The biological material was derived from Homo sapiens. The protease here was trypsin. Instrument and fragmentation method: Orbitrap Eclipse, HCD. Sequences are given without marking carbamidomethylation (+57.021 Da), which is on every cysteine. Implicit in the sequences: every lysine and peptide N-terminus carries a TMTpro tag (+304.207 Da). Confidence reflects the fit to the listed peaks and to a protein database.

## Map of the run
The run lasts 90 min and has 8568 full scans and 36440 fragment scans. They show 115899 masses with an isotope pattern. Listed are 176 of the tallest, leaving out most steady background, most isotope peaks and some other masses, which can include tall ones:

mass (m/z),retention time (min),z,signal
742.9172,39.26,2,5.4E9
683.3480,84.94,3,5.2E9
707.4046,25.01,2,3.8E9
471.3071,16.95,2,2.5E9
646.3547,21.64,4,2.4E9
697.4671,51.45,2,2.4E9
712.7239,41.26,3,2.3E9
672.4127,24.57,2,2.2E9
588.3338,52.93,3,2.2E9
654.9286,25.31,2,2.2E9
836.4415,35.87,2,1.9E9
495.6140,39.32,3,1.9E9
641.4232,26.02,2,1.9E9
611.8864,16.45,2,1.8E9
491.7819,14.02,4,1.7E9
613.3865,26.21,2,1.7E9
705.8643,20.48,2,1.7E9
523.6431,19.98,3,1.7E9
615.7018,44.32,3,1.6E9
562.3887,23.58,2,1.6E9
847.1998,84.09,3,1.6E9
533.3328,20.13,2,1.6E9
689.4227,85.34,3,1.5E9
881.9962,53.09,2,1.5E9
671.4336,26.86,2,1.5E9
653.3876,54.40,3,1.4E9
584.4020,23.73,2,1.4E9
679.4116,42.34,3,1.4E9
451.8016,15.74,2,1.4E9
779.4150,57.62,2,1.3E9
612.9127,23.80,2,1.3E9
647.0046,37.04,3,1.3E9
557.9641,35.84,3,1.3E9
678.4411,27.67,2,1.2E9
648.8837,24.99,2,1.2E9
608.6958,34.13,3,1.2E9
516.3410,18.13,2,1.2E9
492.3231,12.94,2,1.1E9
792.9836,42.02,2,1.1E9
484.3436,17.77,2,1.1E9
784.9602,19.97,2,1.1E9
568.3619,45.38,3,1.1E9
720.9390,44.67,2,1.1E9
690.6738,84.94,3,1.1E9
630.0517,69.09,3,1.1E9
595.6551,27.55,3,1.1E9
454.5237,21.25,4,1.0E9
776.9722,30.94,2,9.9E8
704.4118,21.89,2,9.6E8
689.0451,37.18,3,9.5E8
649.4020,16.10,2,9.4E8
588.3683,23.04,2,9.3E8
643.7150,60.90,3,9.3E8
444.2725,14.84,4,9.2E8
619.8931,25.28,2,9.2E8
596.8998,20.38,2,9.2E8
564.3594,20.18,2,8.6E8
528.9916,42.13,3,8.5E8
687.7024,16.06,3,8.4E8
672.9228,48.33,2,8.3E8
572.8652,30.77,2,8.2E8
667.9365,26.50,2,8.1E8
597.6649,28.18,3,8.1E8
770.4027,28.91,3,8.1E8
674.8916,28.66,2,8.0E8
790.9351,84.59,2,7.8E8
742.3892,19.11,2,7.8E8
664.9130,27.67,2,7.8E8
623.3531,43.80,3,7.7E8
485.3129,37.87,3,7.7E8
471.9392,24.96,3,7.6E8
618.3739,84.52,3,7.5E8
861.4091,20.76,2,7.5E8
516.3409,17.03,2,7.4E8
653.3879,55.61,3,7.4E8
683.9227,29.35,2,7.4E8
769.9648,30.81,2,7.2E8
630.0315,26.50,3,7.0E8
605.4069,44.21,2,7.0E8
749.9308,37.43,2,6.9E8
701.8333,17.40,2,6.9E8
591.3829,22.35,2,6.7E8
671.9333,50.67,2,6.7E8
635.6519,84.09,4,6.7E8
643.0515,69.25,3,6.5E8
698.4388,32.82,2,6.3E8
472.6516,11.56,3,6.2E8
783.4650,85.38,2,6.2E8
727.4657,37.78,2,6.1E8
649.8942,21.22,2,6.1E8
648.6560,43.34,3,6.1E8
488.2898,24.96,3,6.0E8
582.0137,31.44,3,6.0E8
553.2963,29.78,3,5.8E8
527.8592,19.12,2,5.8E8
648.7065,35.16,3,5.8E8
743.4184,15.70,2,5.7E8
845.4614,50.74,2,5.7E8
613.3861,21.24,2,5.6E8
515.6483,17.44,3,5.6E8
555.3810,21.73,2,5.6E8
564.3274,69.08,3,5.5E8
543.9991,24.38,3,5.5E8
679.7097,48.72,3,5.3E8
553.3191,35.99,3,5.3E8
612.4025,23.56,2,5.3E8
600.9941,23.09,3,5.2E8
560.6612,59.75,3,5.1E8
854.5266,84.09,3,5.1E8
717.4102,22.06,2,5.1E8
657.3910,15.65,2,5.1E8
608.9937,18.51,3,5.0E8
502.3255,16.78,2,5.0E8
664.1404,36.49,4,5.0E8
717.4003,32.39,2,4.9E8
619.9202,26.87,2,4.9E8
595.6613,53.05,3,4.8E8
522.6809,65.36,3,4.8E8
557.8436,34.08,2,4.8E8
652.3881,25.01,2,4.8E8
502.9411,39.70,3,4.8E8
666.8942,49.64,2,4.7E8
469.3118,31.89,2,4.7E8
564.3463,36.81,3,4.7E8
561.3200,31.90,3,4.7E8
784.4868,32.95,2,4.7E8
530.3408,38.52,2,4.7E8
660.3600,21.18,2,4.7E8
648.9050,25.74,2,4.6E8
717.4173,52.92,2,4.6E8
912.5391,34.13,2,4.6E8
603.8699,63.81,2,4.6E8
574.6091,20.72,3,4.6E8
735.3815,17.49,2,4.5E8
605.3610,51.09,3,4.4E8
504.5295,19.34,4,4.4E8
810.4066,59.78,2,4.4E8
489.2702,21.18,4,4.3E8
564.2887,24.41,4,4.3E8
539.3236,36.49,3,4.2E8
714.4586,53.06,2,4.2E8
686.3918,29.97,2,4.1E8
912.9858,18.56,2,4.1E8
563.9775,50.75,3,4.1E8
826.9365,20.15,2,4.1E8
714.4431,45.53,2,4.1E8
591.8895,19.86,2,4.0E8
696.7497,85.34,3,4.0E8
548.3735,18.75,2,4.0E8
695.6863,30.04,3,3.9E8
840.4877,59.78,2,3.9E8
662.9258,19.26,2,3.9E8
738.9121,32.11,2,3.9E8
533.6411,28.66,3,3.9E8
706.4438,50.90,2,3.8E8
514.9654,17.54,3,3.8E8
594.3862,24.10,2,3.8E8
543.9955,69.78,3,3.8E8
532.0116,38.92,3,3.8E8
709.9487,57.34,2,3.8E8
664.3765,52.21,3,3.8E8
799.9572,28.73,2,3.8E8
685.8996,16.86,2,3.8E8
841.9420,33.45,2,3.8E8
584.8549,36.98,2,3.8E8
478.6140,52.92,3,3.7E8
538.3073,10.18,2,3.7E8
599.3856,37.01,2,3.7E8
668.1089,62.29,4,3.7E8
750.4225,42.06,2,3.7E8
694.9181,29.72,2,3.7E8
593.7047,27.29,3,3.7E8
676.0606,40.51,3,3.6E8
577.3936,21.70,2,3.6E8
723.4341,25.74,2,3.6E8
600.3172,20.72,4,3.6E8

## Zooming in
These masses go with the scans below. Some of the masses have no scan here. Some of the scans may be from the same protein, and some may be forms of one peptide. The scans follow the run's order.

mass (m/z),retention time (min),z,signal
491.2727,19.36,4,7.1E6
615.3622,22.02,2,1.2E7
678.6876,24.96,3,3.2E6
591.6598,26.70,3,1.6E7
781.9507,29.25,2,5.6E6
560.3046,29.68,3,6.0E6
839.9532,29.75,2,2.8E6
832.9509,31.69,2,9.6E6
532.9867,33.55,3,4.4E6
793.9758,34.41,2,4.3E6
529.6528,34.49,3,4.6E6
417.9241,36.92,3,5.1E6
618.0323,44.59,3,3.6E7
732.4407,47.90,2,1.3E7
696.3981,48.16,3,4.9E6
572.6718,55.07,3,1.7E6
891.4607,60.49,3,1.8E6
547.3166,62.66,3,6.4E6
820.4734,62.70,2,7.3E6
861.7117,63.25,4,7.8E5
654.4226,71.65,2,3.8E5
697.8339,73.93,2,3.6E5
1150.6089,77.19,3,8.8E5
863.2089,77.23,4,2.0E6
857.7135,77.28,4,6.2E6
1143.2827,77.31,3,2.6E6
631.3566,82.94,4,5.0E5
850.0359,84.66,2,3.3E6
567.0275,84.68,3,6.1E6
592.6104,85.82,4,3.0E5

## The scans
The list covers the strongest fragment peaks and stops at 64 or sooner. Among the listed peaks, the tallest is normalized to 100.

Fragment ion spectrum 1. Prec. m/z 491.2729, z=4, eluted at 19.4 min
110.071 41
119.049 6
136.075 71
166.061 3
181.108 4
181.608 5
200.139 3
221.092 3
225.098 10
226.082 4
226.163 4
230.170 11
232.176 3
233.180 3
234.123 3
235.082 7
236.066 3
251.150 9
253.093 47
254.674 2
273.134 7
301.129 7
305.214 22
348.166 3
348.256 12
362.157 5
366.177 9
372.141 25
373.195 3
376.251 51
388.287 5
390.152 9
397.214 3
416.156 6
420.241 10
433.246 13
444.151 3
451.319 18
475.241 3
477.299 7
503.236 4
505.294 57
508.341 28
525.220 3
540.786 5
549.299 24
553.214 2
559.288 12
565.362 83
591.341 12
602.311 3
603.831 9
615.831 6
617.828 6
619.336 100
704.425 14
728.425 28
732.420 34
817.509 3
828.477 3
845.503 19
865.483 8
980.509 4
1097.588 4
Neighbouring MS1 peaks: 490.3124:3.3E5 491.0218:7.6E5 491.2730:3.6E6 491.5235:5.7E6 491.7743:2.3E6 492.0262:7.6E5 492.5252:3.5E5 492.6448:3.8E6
Peptide candidates:
1. AENLLHDHYGGK | near certain
Fragment annotation:
* 110.071 = imm(H)
* 136.075 = imm(Y)
* 221.092 = int YG
* 225.098 = int HD-CO
* 226.163 = y_1++
* 251.150 = int LH
* 253.093 = int HD
* 254.674 = y_2++
* 273.134 = int HY-CO
* 301.129 = int HY
* 305.214 = whole tag
* 348.256 = a_1
* 366.177 = int LHD
* 373.195 = y_7+++
* 376.251 = b_1
* 390.152 = int HDH
* 416.156 = int DHY
* 433.246 = y_5++
* 451.319 = y_1
* 477.299 = a_2
* 503.236 = int LHDH
* 505.294 = b_2
* 508.341 = y_2
* 540.786 = b_7-NH3++
* 549.299 = b_7++
* 553.214 = int HDHY
* 559.288 = y_7++
* 565.362 = y_3
* 591.341 = a_3
* 602.311 = b_3-NH3
* 615.831 = y_8++
* 617.828 = b_8++
* 619.336 = b_3
* 704.425 = a_4
* 728.425 = y_4
* 732.420 = b_4
* 817.509 = a_5
* 828.477 = b_5-NH3
* 845.503 = b_5
* 865.483 = y_5
* 980.509 = y_6
* 1097.588 = b_7

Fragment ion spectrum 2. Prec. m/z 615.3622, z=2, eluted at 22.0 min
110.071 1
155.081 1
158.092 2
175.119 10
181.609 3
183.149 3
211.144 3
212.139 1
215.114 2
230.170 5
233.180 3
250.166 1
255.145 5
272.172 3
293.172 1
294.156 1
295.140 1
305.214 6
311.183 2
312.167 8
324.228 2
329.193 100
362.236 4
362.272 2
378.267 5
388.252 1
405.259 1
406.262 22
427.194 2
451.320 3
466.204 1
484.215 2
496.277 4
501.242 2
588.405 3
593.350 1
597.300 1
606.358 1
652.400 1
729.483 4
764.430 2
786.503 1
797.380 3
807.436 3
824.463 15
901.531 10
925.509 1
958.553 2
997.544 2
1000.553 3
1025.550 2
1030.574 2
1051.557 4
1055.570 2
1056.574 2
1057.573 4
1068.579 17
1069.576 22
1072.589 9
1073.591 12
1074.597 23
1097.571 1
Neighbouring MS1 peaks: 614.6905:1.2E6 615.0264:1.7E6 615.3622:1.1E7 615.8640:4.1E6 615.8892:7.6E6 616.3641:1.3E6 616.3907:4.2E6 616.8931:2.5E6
Peptide candidates:
1. TPLLGDGPR | near certain
Fragment annotation:
* 155.081 = int GP
* 158.092 = y_1-NH3
* 175.119 = y_1
* 183.149 = int PL-CO
* 211.144 = int PL
* 255.145 = y_2-NH3
* 272.172 = y_2
* 305.214 = whole tag
* 311.183 = y_3-H2O
* 312.167 = y_3-NH3
* 324.228 = int PLL
* 329.193 = y_3
* 378.267 = a_1
* 406.262 = b_1
* 427.194 = y_4-NH3
* 484.215 = y_5-NH3
* 496.277 = int PLLGD
* 501.242 = y_5
* 588.405 = a_3
* 597.300 = y_6-NH3
* 606.358 = p-H2O++
* 729.483 = b_4
* 786.503 = b_5
* 807.436 = y_8-NH3
* 824.463 = y_8
* 901.531 = b_6
* 958.553 = b_7

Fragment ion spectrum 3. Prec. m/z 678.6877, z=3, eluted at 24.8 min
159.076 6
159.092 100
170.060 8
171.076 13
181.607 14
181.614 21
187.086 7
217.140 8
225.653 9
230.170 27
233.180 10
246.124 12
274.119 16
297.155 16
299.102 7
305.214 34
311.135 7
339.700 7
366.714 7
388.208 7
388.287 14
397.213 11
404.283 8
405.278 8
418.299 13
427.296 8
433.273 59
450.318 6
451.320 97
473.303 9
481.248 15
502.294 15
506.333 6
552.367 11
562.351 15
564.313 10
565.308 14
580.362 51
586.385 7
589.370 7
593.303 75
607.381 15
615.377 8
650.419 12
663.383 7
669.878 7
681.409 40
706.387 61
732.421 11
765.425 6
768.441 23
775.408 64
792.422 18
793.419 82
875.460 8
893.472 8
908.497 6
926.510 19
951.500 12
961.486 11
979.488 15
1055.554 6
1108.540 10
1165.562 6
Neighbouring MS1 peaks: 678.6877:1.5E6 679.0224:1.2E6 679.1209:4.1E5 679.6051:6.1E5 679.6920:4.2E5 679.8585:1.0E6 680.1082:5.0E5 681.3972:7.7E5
Peptide candidates:
1. QCISWEGTSTEK | near certain
Fragment annotation:
* 159.076 = int GT
* 159.092 = imm(W)
* 246.124 = int SW-CO
* 274.119 = int SW
* 305.214 = whole tag
* 405.278 = a_1
* 433.273 = b_1
* 451.320 = y_1
* 562.351 = y_2-H2O
* 565.308 = a_2
* 580.362 = y_2
* 593.303 = b_2
* 681.409 = y_3
* 706.387 = b_3
* 765.425 = a_4
* 768.441 = y_4
* 775.408 = b_4-H2O
* 793.419 = b_4
* 908.497 = y_6-H2O
* 926.510 = y_6
* 961.486 = b_5-H2O
* 1055.554 = y_7
* 1108.540 = b_6
* 1165.562 = b_7

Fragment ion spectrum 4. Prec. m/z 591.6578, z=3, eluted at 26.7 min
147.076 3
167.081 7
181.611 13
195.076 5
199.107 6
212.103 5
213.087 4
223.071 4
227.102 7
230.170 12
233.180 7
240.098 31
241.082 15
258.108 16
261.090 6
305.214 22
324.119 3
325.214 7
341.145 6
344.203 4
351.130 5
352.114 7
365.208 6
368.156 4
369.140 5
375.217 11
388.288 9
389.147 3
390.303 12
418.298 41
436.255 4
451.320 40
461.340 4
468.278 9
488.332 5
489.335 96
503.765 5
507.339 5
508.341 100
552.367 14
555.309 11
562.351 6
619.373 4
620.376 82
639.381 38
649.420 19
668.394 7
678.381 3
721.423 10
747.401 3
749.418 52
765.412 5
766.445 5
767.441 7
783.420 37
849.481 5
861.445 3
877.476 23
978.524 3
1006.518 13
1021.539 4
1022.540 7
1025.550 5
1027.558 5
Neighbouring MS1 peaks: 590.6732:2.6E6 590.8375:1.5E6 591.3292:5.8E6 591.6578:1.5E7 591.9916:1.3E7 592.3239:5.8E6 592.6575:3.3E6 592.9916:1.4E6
Peptide candidates:
1. LAMEQEQMGK | near certain
Fragment annotation:
* 240.098 = int EQ-H2O
* 258.108 = int EQ
* 261.090 = int ME
* 305.214 = whole tag
* 389.147 = int MEQ
* 390.303 = a_1
* 418.298 = b_1
* 451.320 = y_1
* 461.340 = a_2
* 489.335 = b_2
* 503.765 = y_6-H2O++
* 508.341 = y_2
* 620.376 = b_3
* 639.381 = y_3
* 721.423 = a_4
* 749.418 = b_4
* 767.441 = y_4
* 849.481 = a_5
* 877.476 = b_5
* 978.524 = a_6
* 1006.518 = b_6

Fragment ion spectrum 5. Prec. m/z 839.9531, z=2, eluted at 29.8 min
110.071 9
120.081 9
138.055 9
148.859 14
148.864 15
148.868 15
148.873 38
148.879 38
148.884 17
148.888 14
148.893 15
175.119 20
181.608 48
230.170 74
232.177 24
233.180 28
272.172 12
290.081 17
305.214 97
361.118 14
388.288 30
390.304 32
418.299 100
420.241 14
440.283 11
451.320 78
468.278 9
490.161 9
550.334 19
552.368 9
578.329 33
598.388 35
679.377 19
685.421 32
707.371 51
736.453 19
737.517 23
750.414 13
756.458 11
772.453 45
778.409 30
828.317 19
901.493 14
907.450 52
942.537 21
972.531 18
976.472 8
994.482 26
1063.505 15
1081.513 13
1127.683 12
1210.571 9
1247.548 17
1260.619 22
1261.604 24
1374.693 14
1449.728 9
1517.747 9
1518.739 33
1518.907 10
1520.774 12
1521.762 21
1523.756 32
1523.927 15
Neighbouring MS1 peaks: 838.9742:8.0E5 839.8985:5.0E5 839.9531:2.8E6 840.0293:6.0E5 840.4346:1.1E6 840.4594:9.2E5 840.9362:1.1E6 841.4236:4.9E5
Peptide candidates:
1. LCEAESSFK | near certain
Fragment annotation:
* 120.081 = imm(F)
* 290.081 = int CE
* 305.214 = whole tag
* 361.118 = int CEA
* 390.304 = a_1
* 418.299 = b_1
* 451.320 = y_1
* 490.161 = int CEAE
* 550.334 = a_2
* 578.329 = b_2
* 598.388 = y_2
* 679.377 = a_3
* 685.421 = y_3
* 707.371 = b_3
* 750.414 = a_4
* 772.453 = y_4
* 778.409 = b_4
* 901.493 = y_5
* 907.450 = b_5
* 972.531 = y_6
* 976.472 = b_6-H2O
* 994.482 = b_6
* 1063.505 = b_7-H2O
* 1081.513 = b_7
* 1210.571 = b_8-H2O
* 1261.604 = y_8

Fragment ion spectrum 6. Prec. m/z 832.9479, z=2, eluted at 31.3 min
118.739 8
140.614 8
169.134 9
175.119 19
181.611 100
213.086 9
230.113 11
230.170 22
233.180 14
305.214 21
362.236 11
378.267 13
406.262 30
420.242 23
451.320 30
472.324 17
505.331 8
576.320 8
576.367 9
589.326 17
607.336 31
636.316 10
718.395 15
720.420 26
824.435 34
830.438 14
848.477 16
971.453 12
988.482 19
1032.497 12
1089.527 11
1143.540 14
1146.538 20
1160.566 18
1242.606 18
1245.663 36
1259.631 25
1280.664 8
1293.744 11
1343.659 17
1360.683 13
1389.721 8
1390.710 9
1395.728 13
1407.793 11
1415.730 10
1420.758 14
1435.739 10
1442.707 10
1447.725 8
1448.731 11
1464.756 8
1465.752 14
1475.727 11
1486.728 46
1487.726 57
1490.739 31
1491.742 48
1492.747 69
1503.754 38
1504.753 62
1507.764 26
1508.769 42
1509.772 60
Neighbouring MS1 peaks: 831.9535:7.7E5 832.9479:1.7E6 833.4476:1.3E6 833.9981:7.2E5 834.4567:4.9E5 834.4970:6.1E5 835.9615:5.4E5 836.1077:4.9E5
Peptide candidates:
1. TINSDNEDLLAR | very likely
Fragment annotation:
* 175.119 = y_1
* 305.214 = whole tag
* 378.267 = a_1
* 406.262 = b_1
* 472.324 = y_4
* 720.420 = b_4
* 824.435 = p-NH3++
* 830.438 = y_7
* 1032.497 = y_9
* 1146.538 = y_10
* 1242.606 = y_11-NH3
* 1259.631 = y_11

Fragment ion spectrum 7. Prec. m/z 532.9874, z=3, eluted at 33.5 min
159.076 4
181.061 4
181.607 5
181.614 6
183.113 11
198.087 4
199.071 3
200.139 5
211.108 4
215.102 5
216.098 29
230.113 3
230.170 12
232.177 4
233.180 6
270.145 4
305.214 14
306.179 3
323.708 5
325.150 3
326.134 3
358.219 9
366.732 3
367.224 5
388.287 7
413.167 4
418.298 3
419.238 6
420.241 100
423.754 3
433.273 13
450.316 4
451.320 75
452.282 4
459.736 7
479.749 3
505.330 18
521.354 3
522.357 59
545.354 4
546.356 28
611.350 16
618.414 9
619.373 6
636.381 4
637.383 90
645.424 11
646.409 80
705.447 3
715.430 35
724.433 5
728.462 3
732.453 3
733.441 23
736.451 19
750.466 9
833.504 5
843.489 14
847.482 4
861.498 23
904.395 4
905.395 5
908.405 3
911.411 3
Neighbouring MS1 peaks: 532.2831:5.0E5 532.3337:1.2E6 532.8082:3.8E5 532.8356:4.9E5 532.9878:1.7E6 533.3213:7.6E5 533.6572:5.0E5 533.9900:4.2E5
Peptide candidates:
1. DIISQVDAK | near certain
Fragment annotation:
* 198.087 = int SQ-H2O
* 215.102 = int VD
* 216.098 = int SQ
* 305.214 = whole tag
* 420.241 = b_1
* 423.754 = y_5-H2O++
* 451.320 = y_1
* 505.330 = a_2
* 522.357 = y_2
* 618.414 = a_3
* 619.373 = y_3-H2O
* 637.383 = y_3
* 646.409 = b_3
* 705.447 = a_4
* 715.430 = b_4-H2O
* 733.441 = b_4
* 736.451 = y_4
* 833.504 = a_5
* 843.489 = b_5-H2O
* 847.482 = y_5-NH3
* 861.498 = b_5

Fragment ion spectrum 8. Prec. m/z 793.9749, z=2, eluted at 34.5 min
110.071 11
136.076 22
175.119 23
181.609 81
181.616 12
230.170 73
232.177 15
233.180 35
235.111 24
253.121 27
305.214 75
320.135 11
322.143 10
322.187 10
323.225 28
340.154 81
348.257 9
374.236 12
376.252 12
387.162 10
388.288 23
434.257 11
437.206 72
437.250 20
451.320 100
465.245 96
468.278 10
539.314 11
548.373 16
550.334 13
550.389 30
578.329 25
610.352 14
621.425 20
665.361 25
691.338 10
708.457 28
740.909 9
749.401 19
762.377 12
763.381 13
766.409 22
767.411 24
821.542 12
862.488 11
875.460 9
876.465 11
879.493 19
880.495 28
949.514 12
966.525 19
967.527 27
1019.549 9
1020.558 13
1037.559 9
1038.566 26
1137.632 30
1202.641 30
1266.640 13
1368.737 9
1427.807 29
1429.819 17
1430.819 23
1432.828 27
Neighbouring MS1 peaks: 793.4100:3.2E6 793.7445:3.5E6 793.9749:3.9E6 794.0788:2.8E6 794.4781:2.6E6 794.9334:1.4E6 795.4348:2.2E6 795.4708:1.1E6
Peptide candidates:
1. CLSTLSAVK | near certain
Fragment annotation:
* 305.214 = whole tag
* 437.250 = a_1
* 451.320 = y_1
* 465.245 = b_1
* 550.334 = a_2
* 550.389 = y_2
* 578.329 = b_2
* 621.425 = y_3
* 665.361 = b_3
* 708.457 = y_4
* 766.409 = b_4
* 821.542 = y_5
* 879.493 = b_5
* 966.525 = b_6
* 1019.549 = b_7-H2O
* 1037.559 = b_7

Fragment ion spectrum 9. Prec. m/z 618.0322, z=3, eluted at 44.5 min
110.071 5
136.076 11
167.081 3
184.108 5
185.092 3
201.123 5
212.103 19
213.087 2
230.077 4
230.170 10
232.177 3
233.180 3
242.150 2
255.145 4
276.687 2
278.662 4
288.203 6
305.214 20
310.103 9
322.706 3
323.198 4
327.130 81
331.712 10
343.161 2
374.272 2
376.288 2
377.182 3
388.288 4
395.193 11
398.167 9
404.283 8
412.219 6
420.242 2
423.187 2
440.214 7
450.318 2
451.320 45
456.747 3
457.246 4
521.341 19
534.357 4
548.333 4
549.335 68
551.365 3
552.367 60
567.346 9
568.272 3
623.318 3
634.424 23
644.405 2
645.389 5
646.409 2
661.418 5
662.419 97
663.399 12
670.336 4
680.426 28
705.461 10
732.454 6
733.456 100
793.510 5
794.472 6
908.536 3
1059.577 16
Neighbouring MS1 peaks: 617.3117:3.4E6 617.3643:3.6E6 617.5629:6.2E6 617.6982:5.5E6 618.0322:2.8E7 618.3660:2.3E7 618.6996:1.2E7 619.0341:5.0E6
Peptide candidates:
1. PFLAPNDLQTK | near certain
Fragment annotation:
* 184.108 = int PN-CO
* 212.103 = int PN
* 230.077 = int ND
* 242.150 = int LQ
* 276.687 = y_2++
* 305.214 = whole tag
* 327.130 = int PND
* 331.712 = y_3-H2O++
* 343.161 = int NDL
* 374.272 = a_1
* 398.167 = int APND
* 440.214 = int PNDL
* 451.320 = y_1
* 521.341 = a_2
* 534.357 = y_2-H2O
* 549.335 = b_2
* 552.367 = y_2
* 568.272 = int PNDLQ
* 634.424 = a_3
* 644.405 = b_3-H2O
* 662.419 = b_3
* 663.399 = y_3-NH3
* 680.426 = y_3
* 705.461 = a_4
* 733.456 = b_4
* 793.510 = y_4
* 908.536 = y_5
* 1059.577 = b_7

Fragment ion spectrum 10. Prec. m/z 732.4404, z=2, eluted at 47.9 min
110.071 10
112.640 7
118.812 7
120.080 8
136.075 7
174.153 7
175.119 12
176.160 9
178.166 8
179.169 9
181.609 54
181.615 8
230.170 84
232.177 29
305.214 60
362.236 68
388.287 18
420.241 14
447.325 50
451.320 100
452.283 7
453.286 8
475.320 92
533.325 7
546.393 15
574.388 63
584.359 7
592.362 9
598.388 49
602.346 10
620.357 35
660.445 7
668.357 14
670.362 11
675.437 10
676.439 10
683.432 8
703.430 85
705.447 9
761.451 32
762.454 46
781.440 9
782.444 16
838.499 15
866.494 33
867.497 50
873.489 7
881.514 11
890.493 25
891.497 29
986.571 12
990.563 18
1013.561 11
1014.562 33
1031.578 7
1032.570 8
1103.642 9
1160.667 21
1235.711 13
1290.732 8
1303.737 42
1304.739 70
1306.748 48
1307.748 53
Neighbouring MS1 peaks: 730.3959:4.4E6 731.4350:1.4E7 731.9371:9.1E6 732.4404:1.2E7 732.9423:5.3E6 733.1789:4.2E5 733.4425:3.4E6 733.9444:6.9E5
Peptide candidates:
1. GLVEYFK | near certain
Fragment annotation:
* 120.080 = imm(F)
* 136.075 = imm(Y)
* 305.214 = whole tag
* 362.236 = b_1
* 447.325 = a_2
* 451.320 = y_1
* 475.320 = b_2
* 546.393 = a_3
* 574.388 = b_3
* 598.388 = y_2
* 675.437 = a_4
* 703.430 = b_4
* 761.451 = y_3
* 838.499 = a_5
* 866.494 = b_5
* 890.493 = y_4
* 1013.561 = b_6

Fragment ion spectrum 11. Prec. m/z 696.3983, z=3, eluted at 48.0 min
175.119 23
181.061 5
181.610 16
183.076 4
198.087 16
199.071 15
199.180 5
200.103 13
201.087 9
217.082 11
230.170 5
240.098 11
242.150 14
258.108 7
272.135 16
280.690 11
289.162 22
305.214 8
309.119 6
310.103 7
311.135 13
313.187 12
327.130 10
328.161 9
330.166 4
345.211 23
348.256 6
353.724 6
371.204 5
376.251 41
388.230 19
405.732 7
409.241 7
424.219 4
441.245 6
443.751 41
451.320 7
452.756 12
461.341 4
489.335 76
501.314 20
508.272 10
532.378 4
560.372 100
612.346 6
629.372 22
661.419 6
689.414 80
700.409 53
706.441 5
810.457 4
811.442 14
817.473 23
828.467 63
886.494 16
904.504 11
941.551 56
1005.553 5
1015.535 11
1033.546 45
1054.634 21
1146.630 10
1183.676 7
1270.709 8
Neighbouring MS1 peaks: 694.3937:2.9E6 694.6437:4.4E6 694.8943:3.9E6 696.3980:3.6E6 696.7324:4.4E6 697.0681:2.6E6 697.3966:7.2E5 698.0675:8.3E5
Peptide candidates:
1. ALAEQSEIIQAQLVNR | near certain
Fragment annotation:
* 175.119 = y_1
* 183.076 = int AE-H2O
* 199.071 = int SE-H2O
* 200.103 = int QA
* 201.087 = int AE
* 217.082 = int SE
* 240.098 = int EQ-H2O
* 242.150 = int IQ
* 258.108 = int EQ
* 272.135 = y_2-NH3
* 289.162 = y_2
* 305.214 = whole tag
* 313.187 = int IQA
* 328.161 = int QAQ
* 330.166 = int SEI
* 348.256 = a_1
* 371.204 = y_3-NH3
* 376.251 = b_1
* 388.230 = y_3
* 441.245 = int IQAQ
* 461.341 = a_2
* 489.335 = b_2
* 501.314 = y_4
* 532.378 = a_3
* 560.372 = b_3
* 612.346 = y_5-NH3
* 629.372 = y_5
* 661.419 = a_4
* 689.414 = b_4
* 700.409 = y_6
* 811.442 = y_7-NH3
* 817.473 = b_5
* 828.467 = y_7
* 886.494 = b_6-H2O
* 904.504 = b_6
* 941.551 = y_8
* 1005.553 = a_7
* 1015.535 = b_7-H2O
* 1033.546 = b_7
* 1054.634 = y_9
* 1146.630 = b_8
* 1183.676 = y_10
* 1270.709 = y_11

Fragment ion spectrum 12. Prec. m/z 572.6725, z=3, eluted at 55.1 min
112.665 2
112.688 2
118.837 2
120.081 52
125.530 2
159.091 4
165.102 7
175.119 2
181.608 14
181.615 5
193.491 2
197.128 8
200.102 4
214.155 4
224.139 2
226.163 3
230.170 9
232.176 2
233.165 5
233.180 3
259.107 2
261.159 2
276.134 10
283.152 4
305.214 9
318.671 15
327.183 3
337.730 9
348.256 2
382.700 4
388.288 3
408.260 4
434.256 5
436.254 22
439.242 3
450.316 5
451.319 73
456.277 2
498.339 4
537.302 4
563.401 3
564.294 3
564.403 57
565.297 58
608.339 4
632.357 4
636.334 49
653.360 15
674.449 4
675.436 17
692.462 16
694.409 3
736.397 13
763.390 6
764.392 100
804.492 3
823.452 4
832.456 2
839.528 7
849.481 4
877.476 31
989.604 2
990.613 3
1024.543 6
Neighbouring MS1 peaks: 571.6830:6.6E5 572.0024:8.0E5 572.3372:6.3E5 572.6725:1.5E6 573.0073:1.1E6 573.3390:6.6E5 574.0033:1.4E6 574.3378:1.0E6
Peptide candidates:
1. MEAQLFQLK | near certain
Fragment annotation:
* 120.081 = imm(F)
* 200.102 = int AQ
* 226.163 = y_1++
* 233.165 = int LF-CO
* 261.159 = int LF
* 276.134 = int FQ
* 305.214 = whole tag
* 408.260 = a_1
* 436.254 = b_1
* 451.319 = y_1
* 537.302 = a_2
* 564.403 = y_2
* 565.297 = b_2
* 608.339 = a_3
* 636.334 = b_3
* 674.449 = y_3-H2O
* 675.436 = y_3-NH3
* 692.462 = y_3
* 736.397 = a_4
* 764.392 = b_4
* 839.528 = y_4
* 849.481 = a_5
* 877.476 = b_5
* 1024.543 = b_6

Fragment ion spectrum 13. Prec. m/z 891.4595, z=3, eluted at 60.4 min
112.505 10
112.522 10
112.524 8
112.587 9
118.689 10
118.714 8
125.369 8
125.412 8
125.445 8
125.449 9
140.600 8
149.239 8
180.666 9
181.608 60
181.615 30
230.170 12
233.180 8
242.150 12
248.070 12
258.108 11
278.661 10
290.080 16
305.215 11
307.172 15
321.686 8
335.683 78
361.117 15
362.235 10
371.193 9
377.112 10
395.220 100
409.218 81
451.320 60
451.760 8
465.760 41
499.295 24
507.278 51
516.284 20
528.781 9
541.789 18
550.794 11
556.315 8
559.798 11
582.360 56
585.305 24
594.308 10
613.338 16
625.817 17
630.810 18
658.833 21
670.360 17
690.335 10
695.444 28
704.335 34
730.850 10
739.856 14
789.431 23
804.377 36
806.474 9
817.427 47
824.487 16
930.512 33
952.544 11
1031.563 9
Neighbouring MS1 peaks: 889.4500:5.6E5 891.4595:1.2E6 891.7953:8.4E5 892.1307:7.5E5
Peptide candidates:
1. GHGGGFLTSCEAELQELMK | near certain
Fragment annotation:
* 242.150 = int LQ
* 248.070 = int SC
* 258.108 = int QE
* 278.661 = b_3++
* 290.080 = int CE
* 305.215 = whole tag
* 307.172 = b_4++
* 335.683 = b_5++
* 361.117 = int CEA
* 362.235 = b_1
* 371.193 = int ELQ
* 377.112 = int SCE
* 409.218 = b_6++
* 451.320 = y_1
* 465.760 = b_7++
* 499.295 = b_2
* 507.278 = b_8-H2O++
* 516.284 = b_8++
* 550.794 = b_9-H2O++
* 556.315 = b_3
* 559.798 = b_9++
* 582.360 = y_2
* 613.338 = b_4
* 630.810 = b_10-H2O++
* 670.360 = b_5
* 695.444 = y_3
* 704.335 = b_11++
* 730.850 = b_12-H2O++
* 739.856 = b_12++
* 789.431 = a_6
* 804.377 = b_13++
* 806.474 = y_4-H2O
* 817.427 = b_6
* 824.487 = y_4
* 930.512 = b_7
* 952.544 = y_5
* 1031.563 = b_8

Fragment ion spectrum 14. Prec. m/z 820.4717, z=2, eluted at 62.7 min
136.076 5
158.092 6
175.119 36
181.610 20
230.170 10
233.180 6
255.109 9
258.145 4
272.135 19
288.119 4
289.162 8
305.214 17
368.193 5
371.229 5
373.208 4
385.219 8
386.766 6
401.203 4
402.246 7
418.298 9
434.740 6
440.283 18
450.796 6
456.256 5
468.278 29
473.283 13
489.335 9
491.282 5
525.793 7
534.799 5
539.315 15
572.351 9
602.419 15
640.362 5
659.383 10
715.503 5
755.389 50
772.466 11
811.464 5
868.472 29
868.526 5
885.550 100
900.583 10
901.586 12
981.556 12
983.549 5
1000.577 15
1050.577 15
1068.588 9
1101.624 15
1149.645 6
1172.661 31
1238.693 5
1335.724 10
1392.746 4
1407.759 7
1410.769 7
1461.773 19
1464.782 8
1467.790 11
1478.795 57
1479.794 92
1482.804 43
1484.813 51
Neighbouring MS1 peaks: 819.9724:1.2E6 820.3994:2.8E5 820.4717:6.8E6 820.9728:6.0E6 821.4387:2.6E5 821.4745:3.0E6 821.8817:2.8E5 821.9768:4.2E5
Peptide candidates:
1. YATDLLSVALNR | near certain
Fragment annotation:
* 136.076 = imm(Y)
* 158.092 = y_1-NH3
* 175.119 = y_1
* 258.145 = int SVA
* 272.135 = y_2-NH3
* 288.119 = int ATD
* 289.162 = y_2
* 305.214 = whole tag
* 371.229 = int LSVA
* 385.219 = y_3-NH3
* 401.203 = int ATDL
* 402.246 = y_3
* 440.283 = a_1
* 456.256 = y_4-NH3
* 468.278 = b_1
* 473.283 = y_4
* 539.315 = b_2
* 572.351 = y_5
* 640.362 = b_3
* 659.383 = y_6
* 755.389 = b_4
* 772.466 = y_7
* 811.464 = p-H2O++
* 868.472 = b_5
* 868.526 = y_8-NH3
* 885.550 = y_8
* 981.556 = b_6
* 983.549 = y_9-NH3
* 1000.577 = y_9
* 1050.577 = b_7-H2O
* 1068.588 = b_7
* 1101.624 = y_10
* 1149.645 = b_8-H2O
* 1172.661 = y_11
* 1238.693 = b_9

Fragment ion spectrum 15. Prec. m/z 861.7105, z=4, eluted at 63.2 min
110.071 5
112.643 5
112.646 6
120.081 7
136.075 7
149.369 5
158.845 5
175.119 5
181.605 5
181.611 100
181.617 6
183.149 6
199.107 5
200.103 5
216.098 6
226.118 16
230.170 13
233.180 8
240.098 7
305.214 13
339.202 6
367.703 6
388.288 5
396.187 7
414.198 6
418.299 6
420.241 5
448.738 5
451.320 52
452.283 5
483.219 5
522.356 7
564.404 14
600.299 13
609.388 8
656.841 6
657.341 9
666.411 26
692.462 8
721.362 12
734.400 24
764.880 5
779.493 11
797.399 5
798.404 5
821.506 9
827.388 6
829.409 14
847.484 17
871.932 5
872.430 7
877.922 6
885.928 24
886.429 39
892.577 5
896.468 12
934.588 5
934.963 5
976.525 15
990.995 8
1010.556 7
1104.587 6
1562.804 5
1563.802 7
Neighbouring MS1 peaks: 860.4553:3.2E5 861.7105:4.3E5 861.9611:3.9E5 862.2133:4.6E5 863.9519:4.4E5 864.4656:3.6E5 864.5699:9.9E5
Peptide candidates:
1. TQAEIEQEM(ox)ATLQYTNPQLLEQLK | very likely
Fragment annotation:
* 136.075 = imm(Y)
* 305.214 = whole tag
* 339.202 = int PQL
* 451.320 = y_1
* 452.283 = int PQLL
* 564.404 = y_2
* 692.462 = y_3
* 734.400 = b_4
* 821.506 = y_4
* 847.484 = b_5
* 934.588 = y_5
* 976.525 = b_6
* 1104.587 = b_7

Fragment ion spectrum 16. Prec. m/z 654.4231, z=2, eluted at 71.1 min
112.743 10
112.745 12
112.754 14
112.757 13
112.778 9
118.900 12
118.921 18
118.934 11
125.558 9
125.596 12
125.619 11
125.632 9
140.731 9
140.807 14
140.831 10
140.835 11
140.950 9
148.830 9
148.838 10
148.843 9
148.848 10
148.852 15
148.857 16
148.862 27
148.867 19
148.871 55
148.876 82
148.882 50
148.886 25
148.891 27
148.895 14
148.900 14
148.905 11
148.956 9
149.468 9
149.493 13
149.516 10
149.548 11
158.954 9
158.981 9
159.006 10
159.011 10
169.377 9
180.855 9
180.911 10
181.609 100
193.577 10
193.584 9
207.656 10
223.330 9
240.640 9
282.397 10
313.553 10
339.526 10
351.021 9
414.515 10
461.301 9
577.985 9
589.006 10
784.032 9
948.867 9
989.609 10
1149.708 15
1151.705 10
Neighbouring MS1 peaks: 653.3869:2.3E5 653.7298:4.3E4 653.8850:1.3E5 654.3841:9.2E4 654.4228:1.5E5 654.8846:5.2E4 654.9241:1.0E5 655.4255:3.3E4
Peptide candidates: unidentified

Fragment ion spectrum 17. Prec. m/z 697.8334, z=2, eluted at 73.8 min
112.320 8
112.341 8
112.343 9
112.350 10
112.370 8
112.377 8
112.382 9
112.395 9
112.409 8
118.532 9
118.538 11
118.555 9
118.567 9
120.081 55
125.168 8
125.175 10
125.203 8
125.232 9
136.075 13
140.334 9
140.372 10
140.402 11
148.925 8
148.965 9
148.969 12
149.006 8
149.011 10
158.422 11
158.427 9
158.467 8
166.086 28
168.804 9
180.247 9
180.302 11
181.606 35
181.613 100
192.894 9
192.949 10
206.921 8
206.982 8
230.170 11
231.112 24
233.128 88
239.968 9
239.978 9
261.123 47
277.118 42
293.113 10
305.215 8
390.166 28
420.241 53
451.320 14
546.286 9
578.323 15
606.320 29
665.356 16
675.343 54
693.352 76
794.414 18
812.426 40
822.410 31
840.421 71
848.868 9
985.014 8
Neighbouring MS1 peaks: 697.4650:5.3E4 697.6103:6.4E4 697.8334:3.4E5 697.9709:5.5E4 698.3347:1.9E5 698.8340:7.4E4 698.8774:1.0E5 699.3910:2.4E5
Peptide candidates:
1. DWSFPYEF | very likely
Fragment annotation:
* 120.081 = imm(F)
* 136.075 = imm(Y)
* 166.086 = y_1
* 277.118 = y_2-H2O
* 305.215 = whole tag
* 390.166 = int PYE
* 420.241 = b_1
* 578.323 = a_2
* 606.320 = b_2
* 665.356 = a_3
* 675.343 = b_3-H2O
* 693.352 = b_3
* 812.426 = a_4
* 822.410 = b_4-H2O
* 840.421 = b_4

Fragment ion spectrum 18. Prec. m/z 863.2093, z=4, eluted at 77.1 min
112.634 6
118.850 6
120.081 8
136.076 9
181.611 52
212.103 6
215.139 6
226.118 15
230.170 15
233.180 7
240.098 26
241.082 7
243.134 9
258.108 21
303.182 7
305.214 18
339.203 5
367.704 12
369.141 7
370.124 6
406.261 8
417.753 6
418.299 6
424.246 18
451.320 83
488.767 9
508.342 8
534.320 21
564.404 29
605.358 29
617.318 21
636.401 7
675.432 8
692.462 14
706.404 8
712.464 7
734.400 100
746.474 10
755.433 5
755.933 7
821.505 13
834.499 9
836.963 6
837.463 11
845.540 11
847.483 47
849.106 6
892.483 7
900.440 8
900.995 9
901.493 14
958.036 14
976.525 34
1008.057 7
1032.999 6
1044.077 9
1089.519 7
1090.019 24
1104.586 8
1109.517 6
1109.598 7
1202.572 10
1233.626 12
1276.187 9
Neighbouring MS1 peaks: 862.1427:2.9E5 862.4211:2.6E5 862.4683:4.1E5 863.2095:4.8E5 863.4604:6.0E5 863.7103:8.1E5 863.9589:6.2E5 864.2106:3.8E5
Relative to scan 15, this peptide measures about 6.00 Da heavier. The peaks in common include scan 15's b_4, b_5, b_6, b_7, y_1, y_2 and y_3.
Peptide candidates:
1. TQAEIEQEMATLQYTNPQLLEQLK plus a sodium ion in place of a proton (+21.982 Da), site not determined | very likely
Fragment annotation:
* 136.076 = imm(Y)
* 212.103 = int NP
* 215.139 = int TL
* 226.118 = int PQ
* 240.098 = int EQ-H2O
* 243.134 = int EI
* 258.108 = int EQ
* 305.214 = whole tag
* 339.203 = int PQL
* 406.261 = b_1
* 451.320 = y_1
* 534.320 = b_2
* 564.404 = y_2
* 605.358 = b_3
* 675.432 = y_3-NH3
* 692.462 = y_3
* 706.404 = a_4
* 734.400 = b_4
* 755.433 = y_10++
* 755.933 = y_10++ 13C
* 836.963 = y_11++
* 837.463 = y_11++ 13C
* 847.483 = b_5
* 892.483 = y_12-NH3++
* 900.995 = y_12++
* 901.493 = y_12++ 13C
* 976.525 = b_6
* 1008.057 = y_14++
* 1104.586 = b_7
* 1233.626 = b_8

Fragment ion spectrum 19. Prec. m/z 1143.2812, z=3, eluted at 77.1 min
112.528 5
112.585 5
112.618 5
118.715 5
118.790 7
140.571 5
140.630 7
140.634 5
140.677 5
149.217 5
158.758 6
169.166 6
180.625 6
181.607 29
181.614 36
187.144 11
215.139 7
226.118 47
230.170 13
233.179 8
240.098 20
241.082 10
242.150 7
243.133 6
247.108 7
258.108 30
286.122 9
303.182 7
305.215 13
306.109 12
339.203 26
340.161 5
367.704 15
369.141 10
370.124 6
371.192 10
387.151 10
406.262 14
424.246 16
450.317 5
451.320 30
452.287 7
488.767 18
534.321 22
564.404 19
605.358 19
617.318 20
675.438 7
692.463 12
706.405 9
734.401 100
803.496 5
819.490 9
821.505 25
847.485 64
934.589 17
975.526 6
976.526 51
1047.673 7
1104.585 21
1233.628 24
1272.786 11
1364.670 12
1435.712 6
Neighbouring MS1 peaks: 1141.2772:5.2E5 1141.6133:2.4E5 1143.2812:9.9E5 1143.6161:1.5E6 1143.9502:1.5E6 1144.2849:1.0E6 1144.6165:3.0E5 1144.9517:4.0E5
Against scan 15, the neutral mass is about 15.99 Da lighter. The peaks in common include scan 15's b_5, b_6, b_7, y_1, y_2, y_3, y_4 and y_5.
Peptide candidates:
1. TQAEIEQEMATLQYTNPQLLEQLK | near certain
Fragment annotation:
* 187.144 = int TL-CO
* 215.139 = int TL
* 226.118 = int PQ
* 240.098 = int EQ-H2O
* 242.150 = int LQ
* 243.133 = int EI
* 258.108 = int EQ
* 305.215 = whole tag
* 339.203 = int PQL
* 340.161 = int NPQ
* 369.141 = int EQE-H2O
* 371.192 = int IEQ
* 387.151 = int EQE
* 406.262 = b_1
* 451.320 = y_1
* 452.287 = int PQLL
* 534.321 = b_2
* 564.404 = y_2
* 605.358 = b_3
* 675.438 = y_3-NH3
* 692.463 = y_3
* 706.405 = a_4
* 734.401 = b_4
* 803.496 = y_4-H2O
* 819.490 = a_5
* 821.505 = y_4
* 847.485 = b_5
* 934.589 = y_5
* 976.526 = b_6
* 1047.673 = y_6
* 1104.585 = b_7
* 1233.628 = b_8
* 1272.786 = y_8
* 1364.670 = b_9
* 1435.712 = b_10

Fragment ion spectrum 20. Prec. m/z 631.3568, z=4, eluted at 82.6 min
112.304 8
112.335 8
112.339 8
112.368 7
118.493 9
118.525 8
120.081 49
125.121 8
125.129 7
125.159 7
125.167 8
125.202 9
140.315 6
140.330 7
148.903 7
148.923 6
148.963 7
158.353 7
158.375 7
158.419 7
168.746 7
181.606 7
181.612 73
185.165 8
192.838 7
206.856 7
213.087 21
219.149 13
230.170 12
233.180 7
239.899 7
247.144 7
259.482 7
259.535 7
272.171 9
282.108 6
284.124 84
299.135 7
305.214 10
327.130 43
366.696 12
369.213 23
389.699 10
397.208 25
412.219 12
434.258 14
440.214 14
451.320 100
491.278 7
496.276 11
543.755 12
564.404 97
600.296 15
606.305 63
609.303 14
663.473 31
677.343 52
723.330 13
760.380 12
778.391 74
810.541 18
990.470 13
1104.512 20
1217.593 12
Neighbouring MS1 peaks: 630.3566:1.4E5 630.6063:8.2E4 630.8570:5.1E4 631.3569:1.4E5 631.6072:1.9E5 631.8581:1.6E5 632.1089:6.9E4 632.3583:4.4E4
Peptide candidates:
1. EGDATPDNIPADIVFVLK | near certain
Fragment annotation:
* 120.081 = imm(F)
* 213.087 = int PD
* 219.149 = int VF-CO
* 247.144 = int VF
* 284.124 = int PAD
* 305.214 = whole tag
* 327.130 = int PDN
* 397.208 = int IPAD
* 434.258 = b_1
* 440.214 = int PDNI
* 451.320 = y_1
* 491.278 = b_2
* 496.276 = int PADIV
* 564.404 = y_2
* 606.305 = b_3
* 663.473 = y_3
* 677.343 = b_4
* 760.380 = b_5-H2O
* 778.391 = b_5
* 810.541 = y_4
* 990.470 = b_7
* 1104.512 = b_8
* 1217.593 = b_9

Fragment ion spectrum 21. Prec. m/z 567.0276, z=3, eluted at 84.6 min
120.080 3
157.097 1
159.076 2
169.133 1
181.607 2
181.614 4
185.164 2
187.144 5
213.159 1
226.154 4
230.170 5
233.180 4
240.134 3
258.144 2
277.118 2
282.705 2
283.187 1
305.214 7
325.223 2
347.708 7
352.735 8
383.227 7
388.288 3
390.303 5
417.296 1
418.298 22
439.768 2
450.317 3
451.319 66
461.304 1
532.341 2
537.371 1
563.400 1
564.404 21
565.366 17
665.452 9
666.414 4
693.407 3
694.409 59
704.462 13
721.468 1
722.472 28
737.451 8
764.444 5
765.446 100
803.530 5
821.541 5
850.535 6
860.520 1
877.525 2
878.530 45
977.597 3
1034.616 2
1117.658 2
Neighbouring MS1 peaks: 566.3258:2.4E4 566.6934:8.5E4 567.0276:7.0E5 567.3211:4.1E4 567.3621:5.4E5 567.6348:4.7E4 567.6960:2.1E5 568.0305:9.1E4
Peptide candidates:
1. LFEALVGTLK | near certain
Fragment annotation:
* 120.080 = imm(F)
* 157.097 = int VG
* 159.076 = int GT
* 185.164 = int LV-CO
* 213.159 = int LV
* 240.134 = int VGT-H2O
* 258.144 = int VGT
* 277.118 = int FE
* 282.705 = y_2++
* 305.214 = whole tag
* 352.735 = y_4-H2O++
* 390.303 = a_1
* 418.298 = b_1
* 451.319 = y_1
* 537.371 = a_2
* 564.404 = y_2
* 565.366 = b_2
* 665.452 = y_3
* 666.414 = a_3
* 694.409 = b_3
* 704.462 = y_4-H2O
* 722.472 = y_4
* 737.451 = a_4
* 765.446 = b_4
* 803.530 = y_5-H2O
* 821.541 = y_5
* 850.535 = a_5
* 860.520 = b_5-H2O
* 878.530 = b_5
* 977.597 = b_6
* 1034.616 = b_7
* 1117.658 = b_8-H2O

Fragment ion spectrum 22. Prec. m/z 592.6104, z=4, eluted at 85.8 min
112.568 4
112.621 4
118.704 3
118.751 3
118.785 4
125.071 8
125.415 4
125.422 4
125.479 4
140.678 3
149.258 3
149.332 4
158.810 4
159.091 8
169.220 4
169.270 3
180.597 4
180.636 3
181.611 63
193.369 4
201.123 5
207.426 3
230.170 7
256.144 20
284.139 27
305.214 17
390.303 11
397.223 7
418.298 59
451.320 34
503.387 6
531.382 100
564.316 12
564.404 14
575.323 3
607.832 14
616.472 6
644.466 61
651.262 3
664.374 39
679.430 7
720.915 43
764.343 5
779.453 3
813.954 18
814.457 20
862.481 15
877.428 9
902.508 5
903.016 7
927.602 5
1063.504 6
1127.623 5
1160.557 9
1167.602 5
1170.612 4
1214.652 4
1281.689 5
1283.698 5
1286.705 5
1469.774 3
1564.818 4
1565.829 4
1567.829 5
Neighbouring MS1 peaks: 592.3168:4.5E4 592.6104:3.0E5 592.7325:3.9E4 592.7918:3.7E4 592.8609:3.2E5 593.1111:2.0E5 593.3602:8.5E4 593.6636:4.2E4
Peptide candidates:
1. ILIPWLLSPESLDIK, carrying a sodium ion in place of a proton (+21.982 Da) at an undetermined site | very likely
Fragment annotation:
* 159.091 = imm(W)
* 201.123 = int LS
* 256.144 = int PW-CO
* 284.139 = int PW
* 305.214 = whole tag
* 390.303 = a_1
* 397.223 = int IPW
* 418.298 = b_1
* 451.320 = y_1
* 503.387 = a_2
* 531.382 = b_2
* 564.316 = y_7++
* 564.404 = y_2
* 607.832 = y_8++
* 616.472 = a_3
* 644.466 = b_3
* 664.374 = y_9++
* 679.430 = y_3
* 720.915 = y_10++
* 813.954 = y_11++
* 814.457 = y_11++ 13C
* 862.481 = y_12++
* 927.602 = b_5
* 1127.623 = y_7
* 1214.652 = y_8

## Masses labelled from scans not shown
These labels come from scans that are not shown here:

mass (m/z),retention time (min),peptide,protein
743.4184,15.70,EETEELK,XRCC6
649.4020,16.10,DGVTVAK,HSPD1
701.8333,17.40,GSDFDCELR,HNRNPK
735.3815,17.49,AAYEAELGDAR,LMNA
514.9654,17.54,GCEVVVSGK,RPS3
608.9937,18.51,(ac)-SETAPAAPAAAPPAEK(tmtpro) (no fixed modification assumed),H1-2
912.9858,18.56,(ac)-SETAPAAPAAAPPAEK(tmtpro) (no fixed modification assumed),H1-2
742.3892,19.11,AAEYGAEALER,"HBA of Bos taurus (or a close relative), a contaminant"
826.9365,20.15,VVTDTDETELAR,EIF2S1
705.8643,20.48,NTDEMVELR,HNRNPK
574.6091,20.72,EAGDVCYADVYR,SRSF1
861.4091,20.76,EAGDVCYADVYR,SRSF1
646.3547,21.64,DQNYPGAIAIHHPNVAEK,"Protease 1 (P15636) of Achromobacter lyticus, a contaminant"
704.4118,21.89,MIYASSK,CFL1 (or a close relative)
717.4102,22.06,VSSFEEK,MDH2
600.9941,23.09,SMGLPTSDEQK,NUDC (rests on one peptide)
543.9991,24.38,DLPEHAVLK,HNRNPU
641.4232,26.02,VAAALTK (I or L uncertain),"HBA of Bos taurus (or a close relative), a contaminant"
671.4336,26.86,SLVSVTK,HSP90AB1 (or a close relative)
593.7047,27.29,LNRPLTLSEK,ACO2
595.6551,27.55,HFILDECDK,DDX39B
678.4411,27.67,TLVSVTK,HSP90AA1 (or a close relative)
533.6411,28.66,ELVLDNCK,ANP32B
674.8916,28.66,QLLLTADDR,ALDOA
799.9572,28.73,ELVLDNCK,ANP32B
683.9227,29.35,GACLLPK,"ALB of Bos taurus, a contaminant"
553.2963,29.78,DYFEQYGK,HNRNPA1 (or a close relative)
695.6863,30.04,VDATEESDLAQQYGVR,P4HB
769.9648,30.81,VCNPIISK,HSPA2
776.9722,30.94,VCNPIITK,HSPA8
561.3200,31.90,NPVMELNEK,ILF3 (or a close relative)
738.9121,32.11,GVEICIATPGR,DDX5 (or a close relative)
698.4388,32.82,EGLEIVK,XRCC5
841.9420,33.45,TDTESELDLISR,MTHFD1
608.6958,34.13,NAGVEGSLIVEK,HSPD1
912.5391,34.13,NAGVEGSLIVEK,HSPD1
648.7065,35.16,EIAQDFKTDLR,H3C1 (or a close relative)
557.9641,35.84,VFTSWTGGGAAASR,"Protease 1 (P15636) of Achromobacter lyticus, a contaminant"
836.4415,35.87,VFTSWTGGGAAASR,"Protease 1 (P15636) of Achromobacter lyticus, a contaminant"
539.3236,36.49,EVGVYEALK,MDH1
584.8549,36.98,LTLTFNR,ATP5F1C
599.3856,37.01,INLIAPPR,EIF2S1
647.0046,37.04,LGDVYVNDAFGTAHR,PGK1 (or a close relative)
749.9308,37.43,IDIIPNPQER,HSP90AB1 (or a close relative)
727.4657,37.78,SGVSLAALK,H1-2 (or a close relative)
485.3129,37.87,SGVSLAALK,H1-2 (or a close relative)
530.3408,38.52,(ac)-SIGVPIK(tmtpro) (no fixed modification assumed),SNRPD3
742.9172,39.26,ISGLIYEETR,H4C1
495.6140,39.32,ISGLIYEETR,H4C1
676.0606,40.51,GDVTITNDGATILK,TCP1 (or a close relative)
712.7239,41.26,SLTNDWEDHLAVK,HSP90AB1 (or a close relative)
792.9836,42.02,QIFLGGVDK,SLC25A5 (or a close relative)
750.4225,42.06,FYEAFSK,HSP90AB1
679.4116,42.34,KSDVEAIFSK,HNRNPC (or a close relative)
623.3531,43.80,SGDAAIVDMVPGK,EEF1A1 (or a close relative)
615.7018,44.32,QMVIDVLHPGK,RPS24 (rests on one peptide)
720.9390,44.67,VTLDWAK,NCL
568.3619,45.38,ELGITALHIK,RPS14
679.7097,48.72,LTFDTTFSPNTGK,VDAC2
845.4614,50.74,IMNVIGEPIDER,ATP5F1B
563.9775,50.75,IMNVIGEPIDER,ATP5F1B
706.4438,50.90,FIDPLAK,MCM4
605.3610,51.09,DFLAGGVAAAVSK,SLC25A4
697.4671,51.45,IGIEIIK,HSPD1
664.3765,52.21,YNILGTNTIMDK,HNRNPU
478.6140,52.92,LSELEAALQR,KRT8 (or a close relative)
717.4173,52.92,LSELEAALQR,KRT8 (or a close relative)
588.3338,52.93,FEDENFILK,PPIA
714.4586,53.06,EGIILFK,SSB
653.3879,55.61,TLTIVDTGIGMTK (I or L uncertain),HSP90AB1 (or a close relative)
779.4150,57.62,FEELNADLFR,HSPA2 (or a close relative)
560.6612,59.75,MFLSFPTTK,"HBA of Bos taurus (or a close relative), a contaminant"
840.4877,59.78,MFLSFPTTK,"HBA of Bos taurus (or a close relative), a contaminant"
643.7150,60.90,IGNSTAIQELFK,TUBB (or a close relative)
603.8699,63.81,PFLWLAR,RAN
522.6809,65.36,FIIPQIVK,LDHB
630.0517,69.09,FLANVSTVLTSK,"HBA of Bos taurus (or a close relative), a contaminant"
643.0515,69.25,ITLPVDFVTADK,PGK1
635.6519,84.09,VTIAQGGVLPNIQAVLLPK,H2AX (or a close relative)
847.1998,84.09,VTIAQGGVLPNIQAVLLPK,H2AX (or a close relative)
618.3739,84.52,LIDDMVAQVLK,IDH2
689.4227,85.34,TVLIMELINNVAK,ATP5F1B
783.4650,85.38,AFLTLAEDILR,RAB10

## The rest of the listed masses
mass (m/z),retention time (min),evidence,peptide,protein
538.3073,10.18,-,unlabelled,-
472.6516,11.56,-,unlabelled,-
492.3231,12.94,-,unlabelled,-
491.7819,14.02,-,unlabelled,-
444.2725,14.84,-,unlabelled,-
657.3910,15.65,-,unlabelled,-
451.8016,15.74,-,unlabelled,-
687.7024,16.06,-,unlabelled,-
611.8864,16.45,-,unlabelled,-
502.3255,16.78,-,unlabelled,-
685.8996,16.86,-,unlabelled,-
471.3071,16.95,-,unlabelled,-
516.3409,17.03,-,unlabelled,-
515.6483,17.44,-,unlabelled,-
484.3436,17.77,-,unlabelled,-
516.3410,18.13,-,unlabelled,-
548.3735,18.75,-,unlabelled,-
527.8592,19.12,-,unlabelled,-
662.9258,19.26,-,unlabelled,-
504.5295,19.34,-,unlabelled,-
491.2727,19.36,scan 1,AENLLHDHYGGK,POFUT2
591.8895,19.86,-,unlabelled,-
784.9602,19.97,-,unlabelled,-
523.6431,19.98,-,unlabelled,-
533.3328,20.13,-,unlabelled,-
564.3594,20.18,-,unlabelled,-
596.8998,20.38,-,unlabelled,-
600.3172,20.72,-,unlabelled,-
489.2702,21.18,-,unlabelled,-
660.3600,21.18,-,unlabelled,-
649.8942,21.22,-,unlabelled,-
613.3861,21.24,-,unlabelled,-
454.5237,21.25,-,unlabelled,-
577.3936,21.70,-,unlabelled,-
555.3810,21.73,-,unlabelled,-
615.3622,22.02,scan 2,TPLLGDGPR,WDR33
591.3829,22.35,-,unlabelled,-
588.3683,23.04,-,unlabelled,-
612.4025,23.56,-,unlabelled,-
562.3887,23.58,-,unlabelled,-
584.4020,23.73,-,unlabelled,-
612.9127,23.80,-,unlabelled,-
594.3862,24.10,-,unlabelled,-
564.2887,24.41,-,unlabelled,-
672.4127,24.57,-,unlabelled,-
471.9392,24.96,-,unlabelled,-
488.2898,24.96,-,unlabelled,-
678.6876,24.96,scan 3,QCISWEGTSTEK,NRDE2
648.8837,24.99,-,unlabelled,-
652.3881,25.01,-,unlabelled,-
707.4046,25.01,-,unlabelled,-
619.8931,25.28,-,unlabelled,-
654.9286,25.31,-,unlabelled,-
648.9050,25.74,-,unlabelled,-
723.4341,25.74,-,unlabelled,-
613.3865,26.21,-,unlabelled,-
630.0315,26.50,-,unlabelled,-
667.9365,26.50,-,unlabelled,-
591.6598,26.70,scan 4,LAMEQEQMGK,WDR33
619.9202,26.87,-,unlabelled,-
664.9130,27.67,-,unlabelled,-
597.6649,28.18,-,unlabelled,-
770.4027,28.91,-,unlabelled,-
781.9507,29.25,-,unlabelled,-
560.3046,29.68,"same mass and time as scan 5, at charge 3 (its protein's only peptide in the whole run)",LCEAESSFK,C9orf72 (rests on one peptide)
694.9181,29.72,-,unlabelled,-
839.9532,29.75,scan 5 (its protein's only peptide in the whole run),LCEAESSFK,C9orf72 (rests on one peptide)
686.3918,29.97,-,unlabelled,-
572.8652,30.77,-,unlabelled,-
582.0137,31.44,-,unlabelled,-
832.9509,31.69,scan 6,TINSDNEDLLAR,GCC2
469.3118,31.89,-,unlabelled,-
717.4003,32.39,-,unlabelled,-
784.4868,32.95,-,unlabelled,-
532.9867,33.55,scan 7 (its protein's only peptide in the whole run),DIISQVDAK,ARHGEF18 (rests on one peptide)
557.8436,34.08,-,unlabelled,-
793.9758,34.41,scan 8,CLSTLSAVK,NRDE2
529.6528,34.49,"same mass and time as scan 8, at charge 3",CLSTLSAVK,NRDE2
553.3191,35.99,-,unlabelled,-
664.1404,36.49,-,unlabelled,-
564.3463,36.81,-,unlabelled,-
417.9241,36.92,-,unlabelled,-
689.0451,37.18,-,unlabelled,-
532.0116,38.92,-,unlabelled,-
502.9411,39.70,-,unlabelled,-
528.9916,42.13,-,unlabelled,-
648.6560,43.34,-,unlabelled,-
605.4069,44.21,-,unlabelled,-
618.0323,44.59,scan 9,PFLAPNDLQTK,ATL1
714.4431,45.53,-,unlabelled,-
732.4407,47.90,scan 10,GLVEYFK,ATL1
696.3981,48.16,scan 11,ALAEQSEIIQAQLVNR,CEP63
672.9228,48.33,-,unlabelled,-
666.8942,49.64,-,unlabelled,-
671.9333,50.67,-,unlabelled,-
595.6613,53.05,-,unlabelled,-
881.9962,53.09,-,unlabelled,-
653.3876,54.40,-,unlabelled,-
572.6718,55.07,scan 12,MEAQLFQLK,GCC2
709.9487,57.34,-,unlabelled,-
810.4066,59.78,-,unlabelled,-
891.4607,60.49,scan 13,GHGGGFLTSCEAELQELMK,CEP63
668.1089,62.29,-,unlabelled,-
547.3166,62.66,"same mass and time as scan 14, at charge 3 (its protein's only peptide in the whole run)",YATDLLSVALNR,HSD17B7 (rests on one peptide)
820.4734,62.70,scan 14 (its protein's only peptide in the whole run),YATDLLSVALNR,HSD17B7 (rests on one peptide)
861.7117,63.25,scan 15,TQAEIEQEM(ox)ATLQYTNPQLLEQLK,WDR33
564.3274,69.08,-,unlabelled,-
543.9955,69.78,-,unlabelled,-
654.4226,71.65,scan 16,unlabelled,-
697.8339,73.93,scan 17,DWSFPYEF,ATL1
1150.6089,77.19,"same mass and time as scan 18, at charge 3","TQAEIEQEMATLQYTNPQLLEQLK plus a sodium ion in place of a proton (+21.982 Da), site not determined",WDR33
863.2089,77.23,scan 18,"TQAEIEQEMATLQYTNPQLLEQLK, carrying a sodium ion in place of a proton (+21.982 Da) at an undetermined site",WDR33
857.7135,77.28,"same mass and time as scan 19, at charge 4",TQAEIEQEMATLQYTNPQLLEQLK,WDR33
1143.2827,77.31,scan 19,TQAEIEQEMATLQYTNPQLLEQLK,WDR33
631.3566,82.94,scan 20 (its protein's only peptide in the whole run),EGDATPDNIPADIVFVLK,DNAJB5 (rests on one peptide)
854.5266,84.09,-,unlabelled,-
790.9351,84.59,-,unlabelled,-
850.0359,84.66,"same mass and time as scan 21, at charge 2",LFEALVGTLK,ABRACL
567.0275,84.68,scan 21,LFEALVGTLK,ABRACL
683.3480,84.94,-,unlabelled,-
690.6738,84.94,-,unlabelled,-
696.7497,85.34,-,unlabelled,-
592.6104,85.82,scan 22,"ILIPWLLSPESLDIK plus a sodium ion in place of a proton (+21.982 Da), site not determined",ATL1

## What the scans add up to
- Scans 2, 4, 15, 18 and 19: 3 peptides of pre-mRNA 3' end processing protein WDR33 (WDR33, Q9C0J8). These scans cover residues 452-461, 537-560 and 907-915 of its 1336 residues.
- Scans 3 and 8: 2 peptides of Nuclear exosome regulator NRDE2 (NRDE2, Q9H7Z3). These scans cover residues 202-213 and 444-452 of its 1164 residues.
- Scans 6 and 12: 2 peptides of GRIP and coiled-coil domain-containing protein 2 (GCC2, Q8IWJ2). These scans cover residues 1063-1074 and 1468-1476 of its 1684 residues.
- Scans 9, 10, 17 and 22: 4 peptides of Atlastin-1 (ATL1, Q8WXF7). These scans cover residues 218-225, 299-313, 324-330 and 380-390 of its 558 residues.
- Scans 11 and 13: 2 peptides of Centrosomal protein of 63 kDa (CEP63, Q96MT8). These scans cover residues 12-30 and 176-191 of its 703 residues.